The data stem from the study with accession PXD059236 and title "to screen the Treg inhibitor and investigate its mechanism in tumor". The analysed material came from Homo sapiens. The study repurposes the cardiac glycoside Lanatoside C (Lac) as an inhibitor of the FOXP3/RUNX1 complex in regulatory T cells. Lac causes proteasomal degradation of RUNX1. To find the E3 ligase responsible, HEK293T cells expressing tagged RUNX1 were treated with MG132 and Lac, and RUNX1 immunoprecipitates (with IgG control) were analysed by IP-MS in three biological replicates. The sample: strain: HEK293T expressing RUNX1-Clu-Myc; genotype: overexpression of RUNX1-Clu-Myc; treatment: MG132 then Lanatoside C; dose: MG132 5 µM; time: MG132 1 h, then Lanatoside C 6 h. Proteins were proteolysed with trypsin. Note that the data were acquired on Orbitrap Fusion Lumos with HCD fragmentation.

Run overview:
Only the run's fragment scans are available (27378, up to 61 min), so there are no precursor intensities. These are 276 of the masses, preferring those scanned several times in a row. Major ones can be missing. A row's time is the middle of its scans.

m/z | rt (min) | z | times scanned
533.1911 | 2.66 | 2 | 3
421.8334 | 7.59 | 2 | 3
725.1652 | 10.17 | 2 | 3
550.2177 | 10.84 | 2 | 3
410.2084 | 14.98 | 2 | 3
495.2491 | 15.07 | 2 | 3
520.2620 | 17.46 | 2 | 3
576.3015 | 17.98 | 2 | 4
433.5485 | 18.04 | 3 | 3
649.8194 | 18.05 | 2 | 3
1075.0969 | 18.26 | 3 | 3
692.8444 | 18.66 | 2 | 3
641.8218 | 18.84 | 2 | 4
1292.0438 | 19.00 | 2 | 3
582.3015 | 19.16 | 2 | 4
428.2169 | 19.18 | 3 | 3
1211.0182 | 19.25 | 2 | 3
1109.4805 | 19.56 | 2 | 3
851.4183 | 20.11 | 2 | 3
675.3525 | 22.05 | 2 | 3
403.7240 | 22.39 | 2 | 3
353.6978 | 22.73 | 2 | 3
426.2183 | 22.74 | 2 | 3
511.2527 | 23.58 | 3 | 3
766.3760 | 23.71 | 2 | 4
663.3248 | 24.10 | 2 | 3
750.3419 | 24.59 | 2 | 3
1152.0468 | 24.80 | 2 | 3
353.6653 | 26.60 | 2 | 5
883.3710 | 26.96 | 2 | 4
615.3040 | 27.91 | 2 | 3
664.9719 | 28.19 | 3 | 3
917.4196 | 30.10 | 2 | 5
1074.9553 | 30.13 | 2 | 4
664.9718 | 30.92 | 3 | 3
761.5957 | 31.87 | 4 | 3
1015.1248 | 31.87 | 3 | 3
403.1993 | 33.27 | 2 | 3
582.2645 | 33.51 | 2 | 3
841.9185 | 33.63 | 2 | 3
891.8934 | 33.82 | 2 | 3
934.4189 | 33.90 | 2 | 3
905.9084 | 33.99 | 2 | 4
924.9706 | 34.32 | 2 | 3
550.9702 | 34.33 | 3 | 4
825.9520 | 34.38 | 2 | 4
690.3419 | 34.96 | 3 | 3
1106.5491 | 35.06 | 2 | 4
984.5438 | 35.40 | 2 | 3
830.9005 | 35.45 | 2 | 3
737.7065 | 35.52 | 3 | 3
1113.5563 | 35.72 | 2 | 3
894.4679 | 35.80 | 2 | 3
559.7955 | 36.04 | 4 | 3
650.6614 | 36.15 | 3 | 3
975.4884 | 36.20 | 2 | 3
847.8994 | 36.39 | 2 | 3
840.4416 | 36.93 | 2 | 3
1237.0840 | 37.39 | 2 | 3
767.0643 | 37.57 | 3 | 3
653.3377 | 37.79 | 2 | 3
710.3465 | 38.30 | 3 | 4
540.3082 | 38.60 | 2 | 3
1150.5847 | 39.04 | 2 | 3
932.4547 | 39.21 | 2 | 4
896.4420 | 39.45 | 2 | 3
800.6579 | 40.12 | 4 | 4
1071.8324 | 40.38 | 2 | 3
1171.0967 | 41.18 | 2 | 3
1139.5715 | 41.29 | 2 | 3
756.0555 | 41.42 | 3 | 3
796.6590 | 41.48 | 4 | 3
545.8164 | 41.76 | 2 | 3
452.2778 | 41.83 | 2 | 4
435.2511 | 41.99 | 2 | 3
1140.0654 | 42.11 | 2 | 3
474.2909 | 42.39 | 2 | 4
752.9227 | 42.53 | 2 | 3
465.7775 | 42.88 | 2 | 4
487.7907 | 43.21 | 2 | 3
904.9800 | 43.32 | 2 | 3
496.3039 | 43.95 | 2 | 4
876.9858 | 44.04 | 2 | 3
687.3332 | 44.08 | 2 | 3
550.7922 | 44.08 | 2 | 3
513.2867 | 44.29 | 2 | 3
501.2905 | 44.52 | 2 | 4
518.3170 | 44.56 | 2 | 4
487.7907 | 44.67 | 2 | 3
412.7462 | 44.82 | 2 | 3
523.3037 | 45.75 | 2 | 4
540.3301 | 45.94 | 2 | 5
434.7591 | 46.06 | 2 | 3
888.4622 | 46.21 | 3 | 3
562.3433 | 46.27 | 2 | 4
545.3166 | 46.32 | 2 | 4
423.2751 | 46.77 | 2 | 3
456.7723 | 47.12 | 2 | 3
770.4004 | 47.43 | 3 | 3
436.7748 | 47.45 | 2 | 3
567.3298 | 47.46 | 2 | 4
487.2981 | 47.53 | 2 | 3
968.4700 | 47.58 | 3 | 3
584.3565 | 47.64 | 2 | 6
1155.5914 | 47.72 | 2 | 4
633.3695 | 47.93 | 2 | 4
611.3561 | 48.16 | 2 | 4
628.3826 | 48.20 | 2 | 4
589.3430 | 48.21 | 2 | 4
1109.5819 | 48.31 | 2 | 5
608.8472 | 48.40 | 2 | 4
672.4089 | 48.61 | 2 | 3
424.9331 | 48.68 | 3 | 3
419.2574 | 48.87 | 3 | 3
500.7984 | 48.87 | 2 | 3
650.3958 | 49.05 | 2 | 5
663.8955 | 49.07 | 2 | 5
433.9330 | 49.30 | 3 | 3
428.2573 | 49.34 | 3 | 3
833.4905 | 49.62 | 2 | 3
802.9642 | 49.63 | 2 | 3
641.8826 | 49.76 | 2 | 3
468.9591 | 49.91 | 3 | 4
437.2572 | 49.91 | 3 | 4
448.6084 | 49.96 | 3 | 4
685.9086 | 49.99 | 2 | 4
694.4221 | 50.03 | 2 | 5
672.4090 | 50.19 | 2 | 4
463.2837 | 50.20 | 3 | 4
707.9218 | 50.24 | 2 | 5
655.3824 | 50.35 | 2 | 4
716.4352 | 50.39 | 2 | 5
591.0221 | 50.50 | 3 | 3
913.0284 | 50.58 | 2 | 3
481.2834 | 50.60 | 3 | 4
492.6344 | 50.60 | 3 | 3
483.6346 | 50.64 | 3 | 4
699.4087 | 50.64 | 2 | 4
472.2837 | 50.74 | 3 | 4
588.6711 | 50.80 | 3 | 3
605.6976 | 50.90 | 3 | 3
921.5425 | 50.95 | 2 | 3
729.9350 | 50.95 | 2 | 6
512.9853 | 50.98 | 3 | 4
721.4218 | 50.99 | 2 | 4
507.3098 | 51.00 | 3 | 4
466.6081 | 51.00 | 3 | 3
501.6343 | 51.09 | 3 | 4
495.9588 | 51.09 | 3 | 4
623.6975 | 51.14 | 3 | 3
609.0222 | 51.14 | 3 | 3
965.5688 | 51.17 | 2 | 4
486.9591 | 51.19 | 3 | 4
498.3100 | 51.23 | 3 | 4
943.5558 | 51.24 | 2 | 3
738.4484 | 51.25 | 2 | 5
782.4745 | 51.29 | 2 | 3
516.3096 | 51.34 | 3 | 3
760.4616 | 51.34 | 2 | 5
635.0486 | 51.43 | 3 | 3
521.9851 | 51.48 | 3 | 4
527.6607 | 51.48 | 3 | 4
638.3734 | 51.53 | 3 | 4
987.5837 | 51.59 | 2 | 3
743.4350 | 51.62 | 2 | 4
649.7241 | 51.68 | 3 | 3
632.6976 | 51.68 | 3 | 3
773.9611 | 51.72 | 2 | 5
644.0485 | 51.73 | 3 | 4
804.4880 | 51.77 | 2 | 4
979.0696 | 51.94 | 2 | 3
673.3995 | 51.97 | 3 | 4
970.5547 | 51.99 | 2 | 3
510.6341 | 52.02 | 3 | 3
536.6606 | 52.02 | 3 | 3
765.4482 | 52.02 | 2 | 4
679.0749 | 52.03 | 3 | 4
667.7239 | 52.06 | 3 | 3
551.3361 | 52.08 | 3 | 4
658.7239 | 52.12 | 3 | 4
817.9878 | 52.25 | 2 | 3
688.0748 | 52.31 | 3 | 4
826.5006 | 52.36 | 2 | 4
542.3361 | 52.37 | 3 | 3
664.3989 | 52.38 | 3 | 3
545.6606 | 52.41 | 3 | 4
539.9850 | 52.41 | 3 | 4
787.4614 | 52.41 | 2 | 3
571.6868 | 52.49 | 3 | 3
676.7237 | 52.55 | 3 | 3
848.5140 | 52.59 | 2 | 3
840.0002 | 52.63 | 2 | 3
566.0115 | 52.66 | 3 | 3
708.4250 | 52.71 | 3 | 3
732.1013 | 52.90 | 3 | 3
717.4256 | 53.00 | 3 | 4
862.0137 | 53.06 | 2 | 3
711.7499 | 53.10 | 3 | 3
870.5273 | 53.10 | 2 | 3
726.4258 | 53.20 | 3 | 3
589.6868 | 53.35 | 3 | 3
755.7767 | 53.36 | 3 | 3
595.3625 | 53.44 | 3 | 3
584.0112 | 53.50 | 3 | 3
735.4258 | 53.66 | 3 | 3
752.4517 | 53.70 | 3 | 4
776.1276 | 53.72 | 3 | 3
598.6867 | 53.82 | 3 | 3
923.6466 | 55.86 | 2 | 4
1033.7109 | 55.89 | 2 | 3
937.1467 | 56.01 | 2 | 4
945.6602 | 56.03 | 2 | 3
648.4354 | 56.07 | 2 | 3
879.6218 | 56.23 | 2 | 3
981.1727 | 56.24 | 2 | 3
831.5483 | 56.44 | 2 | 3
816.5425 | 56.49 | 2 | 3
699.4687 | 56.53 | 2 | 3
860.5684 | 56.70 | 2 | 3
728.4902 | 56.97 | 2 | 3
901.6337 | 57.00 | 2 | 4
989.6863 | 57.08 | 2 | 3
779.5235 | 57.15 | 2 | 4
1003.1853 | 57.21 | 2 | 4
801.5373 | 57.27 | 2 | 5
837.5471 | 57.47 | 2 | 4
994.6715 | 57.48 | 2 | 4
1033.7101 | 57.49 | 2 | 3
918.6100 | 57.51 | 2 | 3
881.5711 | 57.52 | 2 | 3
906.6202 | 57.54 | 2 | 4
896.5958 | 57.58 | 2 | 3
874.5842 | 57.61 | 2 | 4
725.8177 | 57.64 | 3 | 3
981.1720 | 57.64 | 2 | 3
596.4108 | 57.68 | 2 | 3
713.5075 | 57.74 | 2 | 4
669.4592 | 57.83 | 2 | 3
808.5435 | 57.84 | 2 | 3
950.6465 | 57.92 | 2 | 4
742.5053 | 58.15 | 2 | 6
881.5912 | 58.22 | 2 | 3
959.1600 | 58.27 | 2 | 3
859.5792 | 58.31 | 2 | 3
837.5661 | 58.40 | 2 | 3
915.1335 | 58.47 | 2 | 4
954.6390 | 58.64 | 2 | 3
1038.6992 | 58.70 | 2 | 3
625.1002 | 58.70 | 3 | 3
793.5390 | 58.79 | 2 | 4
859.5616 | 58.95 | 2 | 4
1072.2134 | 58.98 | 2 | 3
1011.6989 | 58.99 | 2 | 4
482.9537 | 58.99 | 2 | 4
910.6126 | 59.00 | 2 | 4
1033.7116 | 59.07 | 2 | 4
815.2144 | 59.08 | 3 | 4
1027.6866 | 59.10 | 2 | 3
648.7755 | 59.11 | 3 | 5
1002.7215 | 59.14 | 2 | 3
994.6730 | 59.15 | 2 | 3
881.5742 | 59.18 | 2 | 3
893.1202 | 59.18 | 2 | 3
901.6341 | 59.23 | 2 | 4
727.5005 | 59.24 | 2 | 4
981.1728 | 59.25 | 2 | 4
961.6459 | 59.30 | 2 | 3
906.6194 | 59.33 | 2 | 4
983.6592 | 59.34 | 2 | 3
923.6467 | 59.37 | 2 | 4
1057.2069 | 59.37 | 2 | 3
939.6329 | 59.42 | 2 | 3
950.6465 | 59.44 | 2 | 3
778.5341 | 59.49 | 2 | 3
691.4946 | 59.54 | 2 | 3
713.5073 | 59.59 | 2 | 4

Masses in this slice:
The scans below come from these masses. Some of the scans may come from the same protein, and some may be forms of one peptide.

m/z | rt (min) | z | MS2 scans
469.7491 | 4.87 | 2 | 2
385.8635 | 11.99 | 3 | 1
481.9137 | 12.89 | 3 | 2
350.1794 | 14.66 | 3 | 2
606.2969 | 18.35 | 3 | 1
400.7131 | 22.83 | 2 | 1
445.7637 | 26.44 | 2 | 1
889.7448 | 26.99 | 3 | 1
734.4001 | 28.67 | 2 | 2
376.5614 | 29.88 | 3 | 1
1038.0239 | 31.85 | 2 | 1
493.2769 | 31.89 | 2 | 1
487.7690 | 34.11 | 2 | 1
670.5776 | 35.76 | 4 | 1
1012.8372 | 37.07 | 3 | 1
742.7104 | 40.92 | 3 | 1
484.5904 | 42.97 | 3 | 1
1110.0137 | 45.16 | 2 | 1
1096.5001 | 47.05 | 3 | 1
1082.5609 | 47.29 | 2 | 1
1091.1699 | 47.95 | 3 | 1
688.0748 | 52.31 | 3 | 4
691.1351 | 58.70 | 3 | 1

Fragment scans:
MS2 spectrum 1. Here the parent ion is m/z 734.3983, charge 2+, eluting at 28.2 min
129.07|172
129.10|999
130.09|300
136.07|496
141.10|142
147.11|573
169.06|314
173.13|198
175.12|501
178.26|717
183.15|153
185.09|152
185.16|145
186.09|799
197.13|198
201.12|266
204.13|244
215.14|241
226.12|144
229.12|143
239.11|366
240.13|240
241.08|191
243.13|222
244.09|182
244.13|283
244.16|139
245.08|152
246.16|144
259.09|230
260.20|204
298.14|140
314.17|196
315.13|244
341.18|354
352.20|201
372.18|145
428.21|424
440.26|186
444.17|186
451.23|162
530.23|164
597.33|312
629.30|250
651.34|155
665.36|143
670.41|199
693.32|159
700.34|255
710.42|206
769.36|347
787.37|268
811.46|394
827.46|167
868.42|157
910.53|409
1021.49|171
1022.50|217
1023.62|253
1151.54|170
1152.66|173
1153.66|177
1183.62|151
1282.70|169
Fragment annotation: y1 +K = 147.11 | y2 +I = 260.20 | y5 +HAE = 597.33 | y6 +L = 710.42 | y7 +T = 811.46 | y8 +V = 910.53 | y9 +I = 1023.62 | y10 +E = 1152.66 | b2 +GQ = 186.09 | b3 +E = 315.13 | b4 +E = 444.17 | y1-H2O = 129.10 | y1-NH3 = 130.09 | b2-NH3 = 169.06 | int AEI = 314.17 | int TLH = 352.20 | int EEI = 372.18 | int LHAE = 451.23 | y10+i = 1153.66
Best candidate: GQEEIVTLHAEIK with an M+1 precursor [99%]
From: Uveal autoantigen with coiled-coil domains and ankyrin repeats (UACA, Q9BZF9)

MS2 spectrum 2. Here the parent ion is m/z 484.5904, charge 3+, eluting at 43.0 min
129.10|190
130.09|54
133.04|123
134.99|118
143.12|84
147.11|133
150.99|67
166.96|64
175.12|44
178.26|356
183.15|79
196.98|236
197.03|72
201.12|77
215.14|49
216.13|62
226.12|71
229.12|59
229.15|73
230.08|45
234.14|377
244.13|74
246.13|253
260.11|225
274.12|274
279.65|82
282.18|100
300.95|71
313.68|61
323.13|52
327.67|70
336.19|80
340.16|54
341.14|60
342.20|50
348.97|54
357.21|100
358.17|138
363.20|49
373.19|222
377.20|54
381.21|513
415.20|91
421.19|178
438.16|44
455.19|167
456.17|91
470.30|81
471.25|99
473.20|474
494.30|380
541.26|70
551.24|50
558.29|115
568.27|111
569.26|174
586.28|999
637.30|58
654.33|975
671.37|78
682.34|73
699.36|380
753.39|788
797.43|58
Fragment annotation: y1 +K = 147.11 | y2 +S = 234.14 | y3 +F = 381.21 | y4 +L = 494.30 | y5 +C(+57.02) = 654.33 | y5(2+) = 327.67 | y6 +V = 753.39 | y6(2+) = 377.20 | b2 +DN = 230.08 | b3 +K = 358.17 | b4 +D = 473.20 | b5 +L = 586.28 | b6 +I = 699.36 | y1-H2O = 129.10 | y1-NH3 = 130.09 | y2-H2O = 216.13 | y3-H2O = 363.20 | y5-NH3 = 637.30 | b3-H2O = 340.16 | b3-NH3 = 341.14 | b4-H2O = 455.19 | b4-NH3 = 456.17 | b5-H2O = 568.27 | b5-NH3 = 569.26 | b6-NH3 = 682.34 | a5 = 558.29 | a6 = 671.37 | int DL-CO = 201.12 | int DL = 229.12 | int KD = 244.13 | int C(+57.02)L-CO = 246.13 | int VC(+57.02) = 260.11 | int C(+57.02)L = 274.12 | int DLI = 342.20 | int KDL = 357.21 | int IVC(+57.02) = 373.19 | int C(+57.02)LF = 421.19 | int KDLI = 470.30 | int NKDL = 471.25 | Imm-C(cam) = 133.04
Best candidate: DNKDLIVC(+57.02)LFSK [99%]
From: Unconventional myosin-Id (MYO1D, O94832)

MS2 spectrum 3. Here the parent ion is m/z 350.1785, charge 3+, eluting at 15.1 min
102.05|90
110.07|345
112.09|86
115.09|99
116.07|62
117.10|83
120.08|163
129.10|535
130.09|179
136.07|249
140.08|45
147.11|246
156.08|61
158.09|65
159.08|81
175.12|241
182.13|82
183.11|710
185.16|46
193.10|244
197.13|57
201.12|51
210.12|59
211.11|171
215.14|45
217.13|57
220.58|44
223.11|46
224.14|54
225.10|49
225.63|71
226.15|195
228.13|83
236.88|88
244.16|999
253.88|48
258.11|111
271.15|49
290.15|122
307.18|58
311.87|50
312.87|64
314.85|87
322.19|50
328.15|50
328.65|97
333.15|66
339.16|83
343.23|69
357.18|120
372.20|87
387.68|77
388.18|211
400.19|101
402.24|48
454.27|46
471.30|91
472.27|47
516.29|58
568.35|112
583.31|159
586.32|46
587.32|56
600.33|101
Fragment annotation: -
Best candidate: none found

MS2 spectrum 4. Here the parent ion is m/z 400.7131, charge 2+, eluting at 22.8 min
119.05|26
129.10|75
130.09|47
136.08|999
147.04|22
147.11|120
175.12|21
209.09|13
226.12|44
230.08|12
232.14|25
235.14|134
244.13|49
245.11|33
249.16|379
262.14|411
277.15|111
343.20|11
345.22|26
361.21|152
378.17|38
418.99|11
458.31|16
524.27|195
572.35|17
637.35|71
Fragment annotation: -
Best candidate: not identified

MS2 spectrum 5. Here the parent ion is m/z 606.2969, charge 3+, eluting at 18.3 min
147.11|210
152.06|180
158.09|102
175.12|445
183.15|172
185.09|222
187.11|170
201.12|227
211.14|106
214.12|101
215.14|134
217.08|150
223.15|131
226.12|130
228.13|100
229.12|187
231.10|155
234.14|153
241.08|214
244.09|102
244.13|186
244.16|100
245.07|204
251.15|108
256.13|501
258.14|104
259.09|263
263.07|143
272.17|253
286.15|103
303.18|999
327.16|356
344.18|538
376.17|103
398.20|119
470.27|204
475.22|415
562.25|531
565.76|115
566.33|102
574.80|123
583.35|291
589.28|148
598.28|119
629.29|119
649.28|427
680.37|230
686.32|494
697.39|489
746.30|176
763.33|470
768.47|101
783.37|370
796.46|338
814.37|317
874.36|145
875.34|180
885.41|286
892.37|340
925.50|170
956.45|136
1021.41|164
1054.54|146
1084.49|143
Fragment annotation: y1 +R = 175.12 | y2 +Q = 303.18 | y4 +GD = 475.22 | y5 +S = 562.25 | y6 +S = 649.28 | y7 +N = 763.33 | y8 +E = 892.37 | y9 +E = 1021.41 | b4 = 470.27 | b5 +L = 583.35 | b6 +N = 697.39 | b7 +V = 796.46 | b8 +E = 925.50 | b9 +E = 1054.54 | y1-NH3 = 158.09 | y2-NH3 = 286.15 | y7-NH3 = 746.30 | y8-H2O = 874.36 | y8-NH3 = 875.34 | b5-NH3 = 566.33 | b6-NH3 = 680.37 | a7 = 768.47 | int VE-CO = 201.12 | int NV = 214.12 | int IN = 228.13 | int VE = 229.12 | int EE-CO = 231.10 | int EE-H2O = 241.08 | int EN = 244.09 | int EE = 259.09
Best candidate: KINNLNVEENSSGDQR [99%]
From: Melanoma-associated antigen D1 (MAGED1, Q9Y5V3)

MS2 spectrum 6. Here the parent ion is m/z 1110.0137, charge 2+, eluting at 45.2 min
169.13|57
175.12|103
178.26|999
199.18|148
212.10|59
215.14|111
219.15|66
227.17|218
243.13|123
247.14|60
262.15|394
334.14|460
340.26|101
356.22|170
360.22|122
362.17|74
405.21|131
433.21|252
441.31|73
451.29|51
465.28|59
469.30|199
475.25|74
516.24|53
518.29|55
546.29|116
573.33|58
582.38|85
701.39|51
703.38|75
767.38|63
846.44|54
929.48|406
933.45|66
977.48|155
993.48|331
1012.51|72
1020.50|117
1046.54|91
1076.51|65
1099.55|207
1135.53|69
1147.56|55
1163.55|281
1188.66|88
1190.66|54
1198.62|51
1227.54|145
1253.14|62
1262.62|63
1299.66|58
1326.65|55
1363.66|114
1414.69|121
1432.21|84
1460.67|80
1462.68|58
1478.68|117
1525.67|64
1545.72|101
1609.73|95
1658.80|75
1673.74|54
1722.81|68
Fragment annotation: y1 +R = 175.12 | y6 = 767.38 | y8 +PE = 993.48 | y10 +SM(+15.99) = 1227.54 | y14 = 1673.74 | b3 +ADF = 334.14 | b4 +V = 433.21 | b5 +L = 546.29 | y6-CH4SO = 703.38 | y8-CH4SO = 929.48 | y9-CH4SO = 1076.51 | y10-CH4SO = 1163.55 | y11-CH4SO = 1262.62 | y12-CH4SO = 1363.66 | y13-CH4SO = 1478.68 | y14-CH4SO = 1609.73 | y15-CH4SO = 1722.81 | a4 = 405.21 | a5 = 518.29
Best candidate: ADFVLMDTVSM(+15.99)PEFM(+15.99)ANLR [90%]
From: Unconventional myosin-Id (MYO1D, O94832)

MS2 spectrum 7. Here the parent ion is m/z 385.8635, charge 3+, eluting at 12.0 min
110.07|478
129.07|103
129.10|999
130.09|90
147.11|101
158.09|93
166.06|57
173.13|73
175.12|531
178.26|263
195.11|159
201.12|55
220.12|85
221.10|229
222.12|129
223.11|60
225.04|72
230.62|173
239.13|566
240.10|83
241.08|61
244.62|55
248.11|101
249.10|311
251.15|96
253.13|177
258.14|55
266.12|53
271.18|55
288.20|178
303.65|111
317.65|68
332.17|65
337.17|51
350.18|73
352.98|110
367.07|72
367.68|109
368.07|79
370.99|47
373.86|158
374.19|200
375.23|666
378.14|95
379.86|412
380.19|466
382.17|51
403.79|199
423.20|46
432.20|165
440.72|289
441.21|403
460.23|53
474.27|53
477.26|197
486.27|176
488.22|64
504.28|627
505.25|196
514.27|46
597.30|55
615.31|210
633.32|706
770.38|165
Fragment annotation: y1 +R = 175.12 | y2 +L = 288.20 | y3 +S = 375.23 | y4 +E = 504.28 | y5 +E = 633.32 | y6 +H = 770.38 | b2 +EK = 258.14 | y1-NH3 = 158.09 | y2-NH3 = 271.18 | y4-H2O = 486.27 | y5-H2O = 615.31 | y7-H2O(2+) = 440.72 | y7-NH3(2+) = 441.21 | b4-H2O = 505.25 | b4-H2O(2+) = 253.13 | b5-H2O(2+) = 317.65 | b6-H2O(2+) = 382.17 | p-H2O(3+) = 379.86 | int SL-CO = 173.13 | int SL = 201.12 | int QH = 266.12 | Imm-H = 110.07 | p-H2O(3+)+i = 380.19
Best candidate: EKQHEESLR [99%]
From: Uveal autoantigen with coiled-coil domains and ankyrin repeats (UACA, Q9BZF9)

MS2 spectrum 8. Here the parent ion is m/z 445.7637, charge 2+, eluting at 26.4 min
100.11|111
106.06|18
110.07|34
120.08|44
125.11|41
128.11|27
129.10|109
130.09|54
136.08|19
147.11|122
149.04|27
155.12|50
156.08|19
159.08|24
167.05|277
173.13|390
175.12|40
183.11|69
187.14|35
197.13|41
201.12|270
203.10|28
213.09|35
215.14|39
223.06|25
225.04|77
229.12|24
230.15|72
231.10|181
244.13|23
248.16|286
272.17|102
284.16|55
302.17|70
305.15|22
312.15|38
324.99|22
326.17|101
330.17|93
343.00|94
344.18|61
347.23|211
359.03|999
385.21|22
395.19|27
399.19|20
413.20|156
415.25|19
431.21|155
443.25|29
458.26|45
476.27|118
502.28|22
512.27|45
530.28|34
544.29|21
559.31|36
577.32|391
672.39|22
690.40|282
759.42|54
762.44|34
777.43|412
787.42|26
Fragment annotation: y1 +K = 147.11 | y2 +T = 248.16 | y3 +V = 347.23 | y4 +E = 476.27 | y5 +T = 577.32 | y6 +I = 690.40 | y7 +S = 777.43 | b2 +LS = 201.12 | b4 +IT = 415.25 | b5 +E = 544.29 | y1-H2O = 129.10 | y1-NH3 = 130.09 | y2-H2O = 230.15 | y4-H2O = 458.26 | y5-H2O = 559.31 | y6-H2O = 672.39 | y7-H2O = 759.42 | b2-H2O = 183.11 | a2 = 173.13 | int IT-CO = 187.14 | int IT-H2O = 197.13 | int TE-CO = 203.10 | int TE-H2O = 213.09 | int IT = 215.14 | int EV = 229.12 | int TE = 231.10 | int SIT-H2O = 284.16 | int SIT = 302.17 | int TEV-H2O = 312.15 | int ITE-H2O = 326.17 | int TEV = 330.17 | int ITE = 344.18 | int SITE = 431.21 | int ITEV = 443.25
Best candidate: LSITEVTK [99%]
From: Unconventional myosin-Id (MYO1D, O94832)

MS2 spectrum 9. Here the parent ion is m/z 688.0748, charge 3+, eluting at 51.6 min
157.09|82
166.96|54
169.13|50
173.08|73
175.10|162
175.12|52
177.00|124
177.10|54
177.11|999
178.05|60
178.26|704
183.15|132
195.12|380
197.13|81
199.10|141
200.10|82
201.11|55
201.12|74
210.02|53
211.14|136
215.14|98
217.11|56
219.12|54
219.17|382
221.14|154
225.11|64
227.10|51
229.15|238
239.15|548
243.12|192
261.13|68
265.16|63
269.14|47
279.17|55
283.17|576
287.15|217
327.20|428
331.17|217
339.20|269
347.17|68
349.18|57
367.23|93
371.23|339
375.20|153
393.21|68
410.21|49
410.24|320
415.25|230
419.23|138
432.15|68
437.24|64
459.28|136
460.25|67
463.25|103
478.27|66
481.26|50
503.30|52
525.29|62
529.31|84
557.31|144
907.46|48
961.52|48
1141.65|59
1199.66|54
Fragment annotation: -
Best candidate: not identified

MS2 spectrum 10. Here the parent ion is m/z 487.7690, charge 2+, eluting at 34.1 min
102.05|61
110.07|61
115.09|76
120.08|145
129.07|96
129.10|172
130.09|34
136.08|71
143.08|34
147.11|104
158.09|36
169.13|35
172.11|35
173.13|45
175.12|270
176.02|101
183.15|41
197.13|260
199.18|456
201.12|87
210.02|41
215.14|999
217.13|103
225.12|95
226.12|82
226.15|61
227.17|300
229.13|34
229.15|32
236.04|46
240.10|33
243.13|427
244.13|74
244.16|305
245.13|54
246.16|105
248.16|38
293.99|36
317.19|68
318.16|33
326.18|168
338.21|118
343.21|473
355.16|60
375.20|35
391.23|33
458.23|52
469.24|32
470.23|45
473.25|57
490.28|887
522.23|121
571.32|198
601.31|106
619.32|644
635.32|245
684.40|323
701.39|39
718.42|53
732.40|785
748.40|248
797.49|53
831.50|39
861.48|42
Fragment annotation: y1 +R = 175.12 | y2 +A = 246.16 | y3 +P = 343.21 | y4 +F = 490.28 | y5 +E = 619.32 | y6 +L = 732.40 | b2 +EI = 243.13 | y1-NH3 = 158.09 | y2-NH3 = 229.13 | y3-NH3 = 326.18 | y4-NH3 = 473.25 | y5-H2O = 601.31 | b2-H2O = 225.12 | b3-H2O = 338.21 | a1 = 102.05 | a2 = 215.14 | int IL-CO = 199.18 | int FP-CO = 217.13 | int IL = 227.17 | int FP = 245.13 | Imm-F = 120.08
Best candidate: EILEFPAR [99%]
From: Dedicator of cytokinesis protein 7 (DOCK7, Q96N67) (or a close relative)

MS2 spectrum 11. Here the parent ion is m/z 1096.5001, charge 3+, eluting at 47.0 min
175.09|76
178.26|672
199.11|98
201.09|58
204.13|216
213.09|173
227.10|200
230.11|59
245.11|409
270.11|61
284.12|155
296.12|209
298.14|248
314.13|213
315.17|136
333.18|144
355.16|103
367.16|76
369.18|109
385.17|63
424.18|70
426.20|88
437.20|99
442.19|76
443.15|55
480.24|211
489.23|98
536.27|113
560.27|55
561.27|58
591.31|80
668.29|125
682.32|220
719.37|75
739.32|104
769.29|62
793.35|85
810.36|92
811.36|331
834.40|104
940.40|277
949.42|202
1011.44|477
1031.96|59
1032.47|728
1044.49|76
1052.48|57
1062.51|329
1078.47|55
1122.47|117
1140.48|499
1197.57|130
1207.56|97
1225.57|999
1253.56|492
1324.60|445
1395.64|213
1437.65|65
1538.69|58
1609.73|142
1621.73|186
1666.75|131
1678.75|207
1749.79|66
Fragment annotation: y2 +GK = 204.13 | y3 +E = 333.18 | y4 +F = 480.24 | y5 +W(+15.99) = 682.32 | y6 +E = 811.36 | y7 +E = 940.40 | y8 +A = 1011.44 | y9 +E = 1140.48 | y10 +L = 1253.56 | y11 +A = 1324.60 | y12 +A = 1395.64 | y14 +PE = 1621.73 | y15 +G = 1678.75 | y16 +A = 1749.79 | y19(2+) +PDT = 1031.96 | b5 = 591.31 | b6 +Q = 719.37 | b7 +D = 834.40 | b8 +D = 949.42 | b9 +L = 1062.51 | b10 +Y = 1225.57 | b12 +PD = 1437.65 | b13 +T = 1538.69 | b14 +A = 1609.73 | b15 +G = 1666.75 | y3-H2O = 315.17 | y6-H2O = 793.35 | y9-H2O = 1122.47 | b2-NH3 = 199.11 | b3-NH3 = 314.13 | b9-H2O = 1044.49 | b10-H2O = 1207.56 | a10 = 1197.57 | int EA = 201.09 | int PD = 213.09 | int PE = 227.10 | int TAG = 230.11 | int GPE = 284.12 | int PEA = 298.14 | int AGPE = 355.16 | int PEAA = 369.18 | int PDTA = 385.17 | int PDTAG = 442.19 | int DLYP = 489.23
Best candidate: KSDLFQDDLYPDTAGPEAALEAEEW(+15.99)FEGK [90%]
From: Coronin-1C (CORO1C, Q9ULV4)

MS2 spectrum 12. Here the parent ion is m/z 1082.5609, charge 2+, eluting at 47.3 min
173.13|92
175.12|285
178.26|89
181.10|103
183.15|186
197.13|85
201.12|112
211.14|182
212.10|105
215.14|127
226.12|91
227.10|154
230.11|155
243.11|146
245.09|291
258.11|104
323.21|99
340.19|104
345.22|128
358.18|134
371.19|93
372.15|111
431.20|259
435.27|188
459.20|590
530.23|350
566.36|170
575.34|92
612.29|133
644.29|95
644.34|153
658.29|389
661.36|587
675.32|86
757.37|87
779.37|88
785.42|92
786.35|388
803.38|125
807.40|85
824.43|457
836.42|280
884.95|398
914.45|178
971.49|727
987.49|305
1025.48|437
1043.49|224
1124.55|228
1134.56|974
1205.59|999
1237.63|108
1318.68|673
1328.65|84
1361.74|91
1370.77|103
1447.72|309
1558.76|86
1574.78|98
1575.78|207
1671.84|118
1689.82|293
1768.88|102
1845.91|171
Fragment annotation: -
Best candidate: none found

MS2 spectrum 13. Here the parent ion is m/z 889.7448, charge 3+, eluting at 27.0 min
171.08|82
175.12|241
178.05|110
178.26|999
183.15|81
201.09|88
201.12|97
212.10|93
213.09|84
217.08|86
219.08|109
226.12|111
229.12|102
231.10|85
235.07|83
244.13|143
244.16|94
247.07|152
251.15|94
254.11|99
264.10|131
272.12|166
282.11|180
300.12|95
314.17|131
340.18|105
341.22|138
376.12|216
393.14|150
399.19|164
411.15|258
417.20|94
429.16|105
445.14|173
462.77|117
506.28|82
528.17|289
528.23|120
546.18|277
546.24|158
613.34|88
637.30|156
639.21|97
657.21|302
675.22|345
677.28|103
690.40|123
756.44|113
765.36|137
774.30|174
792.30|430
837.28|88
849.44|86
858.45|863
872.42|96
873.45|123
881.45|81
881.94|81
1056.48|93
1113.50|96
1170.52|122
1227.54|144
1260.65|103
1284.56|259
Fragment annotation: -
Best candidate: no reliable match

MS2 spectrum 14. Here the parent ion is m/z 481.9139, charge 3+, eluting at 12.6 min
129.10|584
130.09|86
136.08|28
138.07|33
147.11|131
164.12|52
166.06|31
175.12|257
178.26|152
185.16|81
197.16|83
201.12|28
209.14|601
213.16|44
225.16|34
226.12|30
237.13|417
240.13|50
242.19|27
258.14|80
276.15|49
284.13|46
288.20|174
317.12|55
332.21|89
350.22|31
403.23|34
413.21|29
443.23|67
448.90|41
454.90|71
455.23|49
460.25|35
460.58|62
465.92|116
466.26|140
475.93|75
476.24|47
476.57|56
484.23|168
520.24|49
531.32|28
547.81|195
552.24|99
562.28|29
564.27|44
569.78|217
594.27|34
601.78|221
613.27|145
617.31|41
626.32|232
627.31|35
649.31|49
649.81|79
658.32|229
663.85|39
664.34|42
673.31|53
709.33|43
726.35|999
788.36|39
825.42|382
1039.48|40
Fragment annotation: y1 +K = 147.11 | y2 +E = 276.15 | y3 +H = 413.21 | y8(2+) = 552.24 | y9(2+) +V = 601.78 | y10(2+) +L = 658.32 | b2 +KL = 242.19 | b10(2+) = 649.31 | y1-H2O = 129.10 | y1-NH3 = 130.09 | y2-H2O = 258.14 | y8-CH4SO = 1039.48 | y8-CH4SO(2+) = 520.24 | y9-CH4SO(2+) = 569.78 | y10-CH4SO(2+) = 626.32 | b2-NH3 = 225.16 | b7-NH3(2+) = 443.23 | p-NH3(3+) = 476.24 | p-NH3(3+)+i = 476.57
Best candidate: KLVEM(+15.99)EREHEK [99%]
From: Uveal autoantigen with coiled-coil domains and ankyrin repeats (UACA, Q9BZF9)

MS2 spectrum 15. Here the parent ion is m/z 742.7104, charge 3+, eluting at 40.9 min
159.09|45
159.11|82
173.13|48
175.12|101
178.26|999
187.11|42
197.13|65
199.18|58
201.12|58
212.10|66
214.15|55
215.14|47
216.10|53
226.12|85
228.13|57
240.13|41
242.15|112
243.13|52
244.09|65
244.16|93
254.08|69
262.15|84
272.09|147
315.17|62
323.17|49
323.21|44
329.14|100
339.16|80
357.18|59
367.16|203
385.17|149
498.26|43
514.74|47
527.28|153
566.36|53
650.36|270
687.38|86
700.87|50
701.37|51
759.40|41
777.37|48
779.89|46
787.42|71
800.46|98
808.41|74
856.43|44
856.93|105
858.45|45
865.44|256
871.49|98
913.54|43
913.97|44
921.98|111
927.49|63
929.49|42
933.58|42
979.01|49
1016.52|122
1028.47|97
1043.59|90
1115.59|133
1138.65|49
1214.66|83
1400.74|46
Fragment annotation: -
Best candidate: not identified

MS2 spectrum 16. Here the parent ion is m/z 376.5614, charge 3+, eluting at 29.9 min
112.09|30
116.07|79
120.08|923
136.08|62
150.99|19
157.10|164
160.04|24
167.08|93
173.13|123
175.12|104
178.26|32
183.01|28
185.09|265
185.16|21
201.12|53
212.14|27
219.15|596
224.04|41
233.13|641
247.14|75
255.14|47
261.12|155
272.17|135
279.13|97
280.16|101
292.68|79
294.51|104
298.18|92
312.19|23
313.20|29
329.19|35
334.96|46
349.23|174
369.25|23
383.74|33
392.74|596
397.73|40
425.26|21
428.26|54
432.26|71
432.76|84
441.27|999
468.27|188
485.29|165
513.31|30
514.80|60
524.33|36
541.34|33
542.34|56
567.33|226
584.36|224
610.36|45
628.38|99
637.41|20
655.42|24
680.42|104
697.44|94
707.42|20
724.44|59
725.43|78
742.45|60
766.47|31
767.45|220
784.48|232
Fragment annotation: -
Best candidate: unidentified

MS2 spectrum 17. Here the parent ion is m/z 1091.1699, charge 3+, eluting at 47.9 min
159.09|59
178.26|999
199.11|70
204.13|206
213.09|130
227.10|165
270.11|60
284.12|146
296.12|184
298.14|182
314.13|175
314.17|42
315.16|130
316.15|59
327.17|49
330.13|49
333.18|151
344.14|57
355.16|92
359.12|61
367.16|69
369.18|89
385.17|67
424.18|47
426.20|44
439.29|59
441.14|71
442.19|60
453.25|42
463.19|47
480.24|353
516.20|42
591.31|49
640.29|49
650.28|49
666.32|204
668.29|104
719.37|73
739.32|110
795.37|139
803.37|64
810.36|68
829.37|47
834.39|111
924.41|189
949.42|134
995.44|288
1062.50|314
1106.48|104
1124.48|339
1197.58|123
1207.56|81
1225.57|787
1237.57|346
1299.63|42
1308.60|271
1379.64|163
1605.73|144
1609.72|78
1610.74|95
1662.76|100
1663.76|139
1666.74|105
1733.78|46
Relative to scan 11, the neutral mass is about 15.99 Da lighter. Shared peaks include that scan's b8, b9, b10, b14, b15, y2, y3 and y4. Shifted by that mass: that scan's y5 to 666.32, y6 to 795.37, y7 to 924.41, y8 to 995.44, y9 to 1124.48.
Fragment annotation: y2 +GK = 204.13 | y3 +E = 333.18 | y4 +F = 480.24 | y5 +W = 666.32 | y6 +E = 795.37 | y7 +E = 924.41 | y8 +A = 995.44 | y9 +E = 1124.48 | y10 +L = 1237.57 | y11 +A = 1308.60 | y12 +A = 1379.64 | y14 +PE = 1605.73 | y14(2+) = 803.37 | y15 +G = 1662.76 | y16 +A = 1733.78 | b5 = 591.31 | b6 +Q = 719.37 | b7 +D = 834.39 | b8 +D = 949.42 | b9 +L = 1062.50 | b10 +Y = 1225.57 | b14 = 1609.72 | b15 +G = 1666.74 | y3-H2O = 315.16 | y3-NH3 = 316.15 | y9-H2O = 1106.48 | b2-NH3 = 199.11 | b3-NH3 = 314.13 | b10-H2O = 1207.56 | a10 = 1197.58 | int PD = 213.09 | int PE = 227.10 | int GPE = 284.12 | int PEA = 298.14 | int ALE = 314.17 | int TAGP = 327.17 | int EAE = 330.13 | int DDL = 344.14 | int AGPE = 355.16 | int QDD = 359.12 | int PEAA = 369.18 | int PDTA = 385.17 | int PDTAG = 442.19 | int AEEW = 516.20 | Imm-W = 159.09 | b14+i = 1610.74 | y15+i = 1663.76
Best candidate: KSDLFQDDLYPDTAGPEAALEAEEWFEGK [99%]
From: Coronin-1C (CORO1C, Q9ULV4)

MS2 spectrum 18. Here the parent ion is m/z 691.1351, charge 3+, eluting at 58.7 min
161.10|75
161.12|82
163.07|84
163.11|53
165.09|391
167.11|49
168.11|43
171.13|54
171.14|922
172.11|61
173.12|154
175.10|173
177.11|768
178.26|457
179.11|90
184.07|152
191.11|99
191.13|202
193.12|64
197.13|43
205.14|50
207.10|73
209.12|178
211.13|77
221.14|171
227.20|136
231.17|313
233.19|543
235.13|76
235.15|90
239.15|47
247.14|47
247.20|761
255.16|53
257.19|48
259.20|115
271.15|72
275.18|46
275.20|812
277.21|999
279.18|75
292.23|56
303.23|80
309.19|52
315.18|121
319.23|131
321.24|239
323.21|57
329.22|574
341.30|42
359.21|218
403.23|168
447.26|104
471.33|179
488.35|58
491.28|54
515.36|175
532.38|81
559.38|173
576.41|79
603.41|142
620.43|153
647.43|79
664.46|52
Fragment annotation: -
Best candidate: unidentified

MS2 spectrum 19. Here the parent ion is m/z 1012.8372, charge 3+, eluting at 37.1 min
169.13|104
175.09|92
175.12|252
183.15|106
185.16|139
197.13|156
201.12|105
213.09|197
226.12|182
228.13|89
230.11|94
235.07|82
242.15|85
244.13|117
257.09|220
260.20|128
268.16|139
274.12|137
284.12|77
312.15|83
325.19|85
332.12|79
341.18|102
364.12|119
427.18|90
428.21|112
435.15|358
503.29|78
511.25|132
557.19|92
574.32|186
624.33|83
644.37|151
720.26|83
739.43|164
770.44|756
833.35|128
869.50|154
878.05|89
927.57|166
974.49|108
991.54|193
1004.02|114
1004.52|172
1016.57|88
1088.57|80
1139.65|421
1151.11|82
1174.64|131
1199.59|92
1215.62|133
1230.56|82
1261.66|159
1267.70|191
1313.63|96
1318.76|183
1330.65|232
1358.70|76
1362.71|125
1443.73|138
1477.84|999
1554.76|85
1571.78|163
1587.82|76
Fragment annotation: y2 +LK = 260.20 | y5 +ANE = 574.32 | y7 +PV = 770.44 | y8 +V = 869.50 | y9 +F = 1016.57 | y11 +GT = 1174.64 | y12 +S = 1261.66 | y13 +T = 1362.71 | y15 +PQ = 1587.82 | b2 +AW(+15.99) = 274.12 | b5-NH3 = 557.19 | b6-NH3 = 720.26 | int PVA = 268.16 | int KPD = 341.18 | int SKPD = 428.21 | int PVANE = 511.25 | int PVANEL = 624.33
Best candidate: AW(+15.99)EGNYLASKPDTPQTSGTFVPVANELK [40%]
From: Unconventional myosin-Id (MYO1D, O94832), if the peptide is right

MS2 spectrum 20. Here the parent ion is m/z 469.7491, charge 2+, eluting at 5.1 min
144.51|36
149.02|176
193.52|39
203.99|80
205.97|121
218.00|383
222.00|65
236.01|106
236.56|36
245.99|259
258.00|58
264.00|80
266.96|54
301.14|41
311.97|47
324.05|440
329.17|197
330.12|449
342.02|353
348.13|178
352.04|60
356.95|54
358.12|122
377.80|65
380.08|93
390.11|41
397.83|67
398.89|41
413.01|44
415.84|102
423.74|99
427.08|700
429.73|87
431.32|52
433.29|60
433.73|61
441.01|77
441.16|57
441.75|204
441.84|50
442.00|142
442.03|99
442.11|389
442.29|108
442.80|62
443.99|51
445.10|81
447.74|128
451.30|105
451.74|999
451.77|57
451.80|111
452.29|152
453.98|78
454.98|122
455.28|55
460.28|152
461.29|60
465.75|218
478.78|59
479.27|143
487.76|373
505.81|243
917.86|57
Fragment annotation: -
Best candidate: not identified

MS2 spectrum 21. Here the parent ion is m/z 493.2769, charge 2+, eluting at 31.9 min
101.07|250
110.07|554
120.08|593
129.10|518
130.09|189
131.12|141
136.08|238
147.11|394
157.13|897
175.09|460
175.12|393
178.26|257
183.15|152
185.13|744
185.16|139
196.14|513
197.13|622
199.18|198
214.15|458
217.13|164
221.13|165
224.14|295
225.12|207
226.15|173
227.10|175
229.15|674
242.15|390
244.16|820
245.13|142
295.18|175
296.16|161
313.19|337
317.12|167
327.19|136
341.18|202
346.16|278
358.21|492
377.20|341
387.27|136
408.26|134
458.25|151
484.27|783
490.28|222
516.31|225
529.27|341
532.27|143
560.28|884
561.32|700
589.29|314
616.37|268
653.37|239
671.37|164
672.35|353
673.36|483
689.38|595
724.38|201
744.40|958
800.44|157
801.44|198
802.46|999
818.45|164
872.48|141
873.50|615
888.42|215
Fragment annotation: y1 +K = 147.11 | y2 +P = 244.16 | y3 +N = 358.21 | y4 +W(+15.99) = 560.28 | y5 +L = 673.36 | y6 +A = 744.40 | b2 +QL = 242.15 | b3 +A = 313.19 | y1-H2O = 129.10 | y1-NH3 = 130.09 | y2-H2O = 226.15 | y3-NH3 = 341.18 | b2-H2O = 224.14 | b2-NH3 = 225.12 | b3-H2O = 295.18 | b3-NH3 = 296.16 | b4-H2O = 408.26 | b6-H2O = 724.38 | a1 = 101.07 | a2 = 214.15 | p-H2O(2+) = 484.27
Best candidate: QLALW(+15.99)NPK [90%]
From: Coronin-1C (CORO1C, Q9ULV4)

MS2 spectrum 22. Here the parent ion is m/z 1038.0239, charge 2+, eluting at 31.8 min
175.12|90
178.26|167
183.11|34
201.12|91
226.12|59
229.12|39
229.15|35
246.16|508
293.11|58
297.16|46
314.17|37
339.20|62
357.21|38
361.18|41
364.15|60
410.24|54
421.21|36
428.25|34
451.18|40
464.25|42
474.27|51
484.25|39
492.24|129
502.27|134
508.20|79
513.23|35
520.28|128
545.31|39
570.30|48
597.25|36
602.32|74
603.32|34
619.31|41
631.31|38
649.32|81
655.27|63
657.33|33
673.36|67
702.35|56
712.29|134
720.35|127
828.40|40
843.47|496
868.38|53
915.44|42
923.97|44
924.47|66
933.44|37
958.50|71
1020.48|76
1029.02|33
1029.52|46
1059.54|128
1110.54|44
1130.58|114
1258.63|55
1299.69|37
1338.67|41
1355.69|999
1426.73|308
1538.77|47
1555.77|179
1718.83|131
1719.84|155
Fragment annotation: y1 +R = 175.12 | y2 +A = 246.16 | y3 +D = 361.18 | y4 +L = 474.27 | y5 +A = 545.31 | y6 +G = 602.32 | y7 +A = 673.36 | y9 +GL = 843.47 | y10 +D = 958.50 | y11 +T = 1059.54 | y12 +A = 1130.58 | y13 +Q = 1258.63 | y14 +P = 1355.69 | y15 +A = 1426.73 | y16 +E = 1555.77 | y17 +Y = 1718.83 | y18(2+) +K = 923.97 | b2 +EV = 229.12 | b3 +K = 357.21 | b4 +Y = 520.28 | b5 +E = 649.32 | b6 +A = 720.35 | y14-NH3 = 1338.67 | b3-H2O = 339.20 | b4-H2O = 502.27 | b5-H2O = 631.31 | b6-H2O = 702.35 | a2 = 201.12 | p-H2O(2+) = 1029.02 | p-NH3(2+) = 1029.52 | int PQ = 226.12 | int YE = 293.11 | int APQ = 297.16 | int YEA = 364.15 | int KYE = 421.21 | int KYEA = 492.24 | int PQATD = 513.23 | y18(2+)+i = 924.47 | y17+i = 1719.84
Best candidate: EVKYEAPQATDGLAGALDAR [99%]
From: Target of Myb1 membrane trafficking protein (TOM1, O60784)

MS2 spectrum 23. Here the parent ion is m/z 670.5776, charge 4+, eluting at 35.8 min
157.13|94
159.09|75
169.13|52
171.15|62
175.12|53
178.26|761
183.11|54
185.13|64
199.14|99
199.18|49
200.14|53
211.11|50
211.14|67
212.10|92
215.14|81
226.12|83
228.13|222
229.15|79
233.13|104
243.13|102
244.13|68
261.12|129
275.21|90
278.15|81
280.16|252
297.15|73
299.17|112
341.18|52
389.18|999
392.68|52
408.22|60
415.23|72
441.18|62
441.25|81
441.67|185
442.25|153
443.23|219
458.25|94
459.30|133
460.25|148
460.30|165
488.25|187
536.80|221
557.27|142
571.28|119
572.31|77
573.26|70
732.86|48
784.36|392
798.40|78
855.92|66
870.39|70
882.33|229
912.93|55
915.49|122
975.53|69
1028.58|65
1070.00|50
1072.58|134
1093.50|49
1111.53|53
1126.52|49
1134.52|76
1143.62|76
Fragment annotation: y2 +KK = 275.21 | y6 = 870.39 | y8 +IQ = 1111.53 | y12(2+) = 798.40 | y13(2+) +D = 855.92 | y14(2+) +N = 912.93 | y17(2+) +EAN = 1070.00 | y18(2+) +E = 1134.52 | b2 +VQ = 228.13 | b3 +A = 299.17 | y11-H2O(2+) = 732.86 | b2-NH3 = 211.11 | a2 = 200.14 | Imm-W = 159.09
Best candidate: VQALEEANNDLENKIQDW(+15.99)YDKK [35%]
From: Keratin, type I cytoskeletal 9 (KRT9, P35527) (or a close relative), a common contaminant, if the peptide is right

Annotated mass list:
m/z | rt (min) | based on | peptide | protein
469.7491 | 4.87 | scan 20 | not assigned | -
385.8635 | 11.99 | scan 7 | EKQHEESLR | UACA
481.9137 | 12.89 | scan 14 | KLVEM(+15.99)EREHEK | UACA
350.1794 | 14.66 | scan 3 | not assigned | -
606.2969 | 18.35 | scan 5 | KINNLNVEENSSGDQR | MAGED1
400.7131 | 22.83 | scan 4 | not assigned | -
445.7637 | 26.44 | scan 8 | LSITEVTK | MYO1D
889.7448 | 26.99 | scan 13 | not assigned | -
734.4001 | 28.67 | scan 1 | GQEEIVTLHAEIK with an M+1 precursor | UACA
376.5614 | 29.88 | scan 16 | not assigned | -
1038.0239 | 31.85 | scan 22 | EVKYEAPQATDGLAGALDAR | TOM1
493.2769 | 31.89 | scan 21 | QLALW(+15.99)NPK | CORO1C
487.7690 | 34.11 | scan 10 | EILEFPAR | DOCK7 (or a close relative)
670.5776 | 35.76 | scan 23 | VQALEEANNDLENKIQDW(+15.99)YDKK (only a guess) | KRT9 (or a close relative), a contaminant, if the peptide is right
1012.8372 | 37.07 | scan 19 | AW(+15.99)EGNYLASKPDTPQTSGTFVPVANELK (only a guess) | MYO1D, if the peptide is right
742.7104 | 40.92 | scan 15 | not assigned | -
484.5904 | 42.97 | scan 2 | DNKDLIVC(+57.02)LFSK | MYO1D
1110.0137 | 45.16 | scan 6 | ADFVLMDTVSM(+15.99)PEFM(+15.99)ANLR | MYO1D
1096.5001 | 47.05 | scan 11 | KSDLFQDDLYPDTAGPEAALEAEEW(+15.99)FEGK | CORO1C
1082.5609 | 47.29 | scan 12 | not assigned | -
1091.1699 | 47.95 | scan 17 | KSDLFQDDLYPDTAGPEAALEAEEWFEGK | CORO1C
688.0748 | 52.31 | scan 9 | probably a PEG-type polymer or detergent, in a series with steps of C2H4O | -
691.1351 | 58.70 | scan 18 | not assigned | -

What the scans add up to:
- Scans 1, 7 and 14: 3 peptides of Uveal autoantigen with coiled-coil domains and ankyrin repeats (UACA, Q9BZF9). These scans cover residues 356-364, 649-659 and 956-968 of its 1416 residues.
- Scans 2, 6 and 8: 3 peptides of Unconventional myosin-Id (MYO1D, O94832). These scans cover residues 12-30, 552-559 and 923-934 of its 1006 residues. Scan 19 may belong here too.
- Scans 11, 17 and 21: 2 peptides of Coronin-1C (CORO1C, Q9ULV4). These scans cover residues 244-251 and 353-381 of its 474 residues.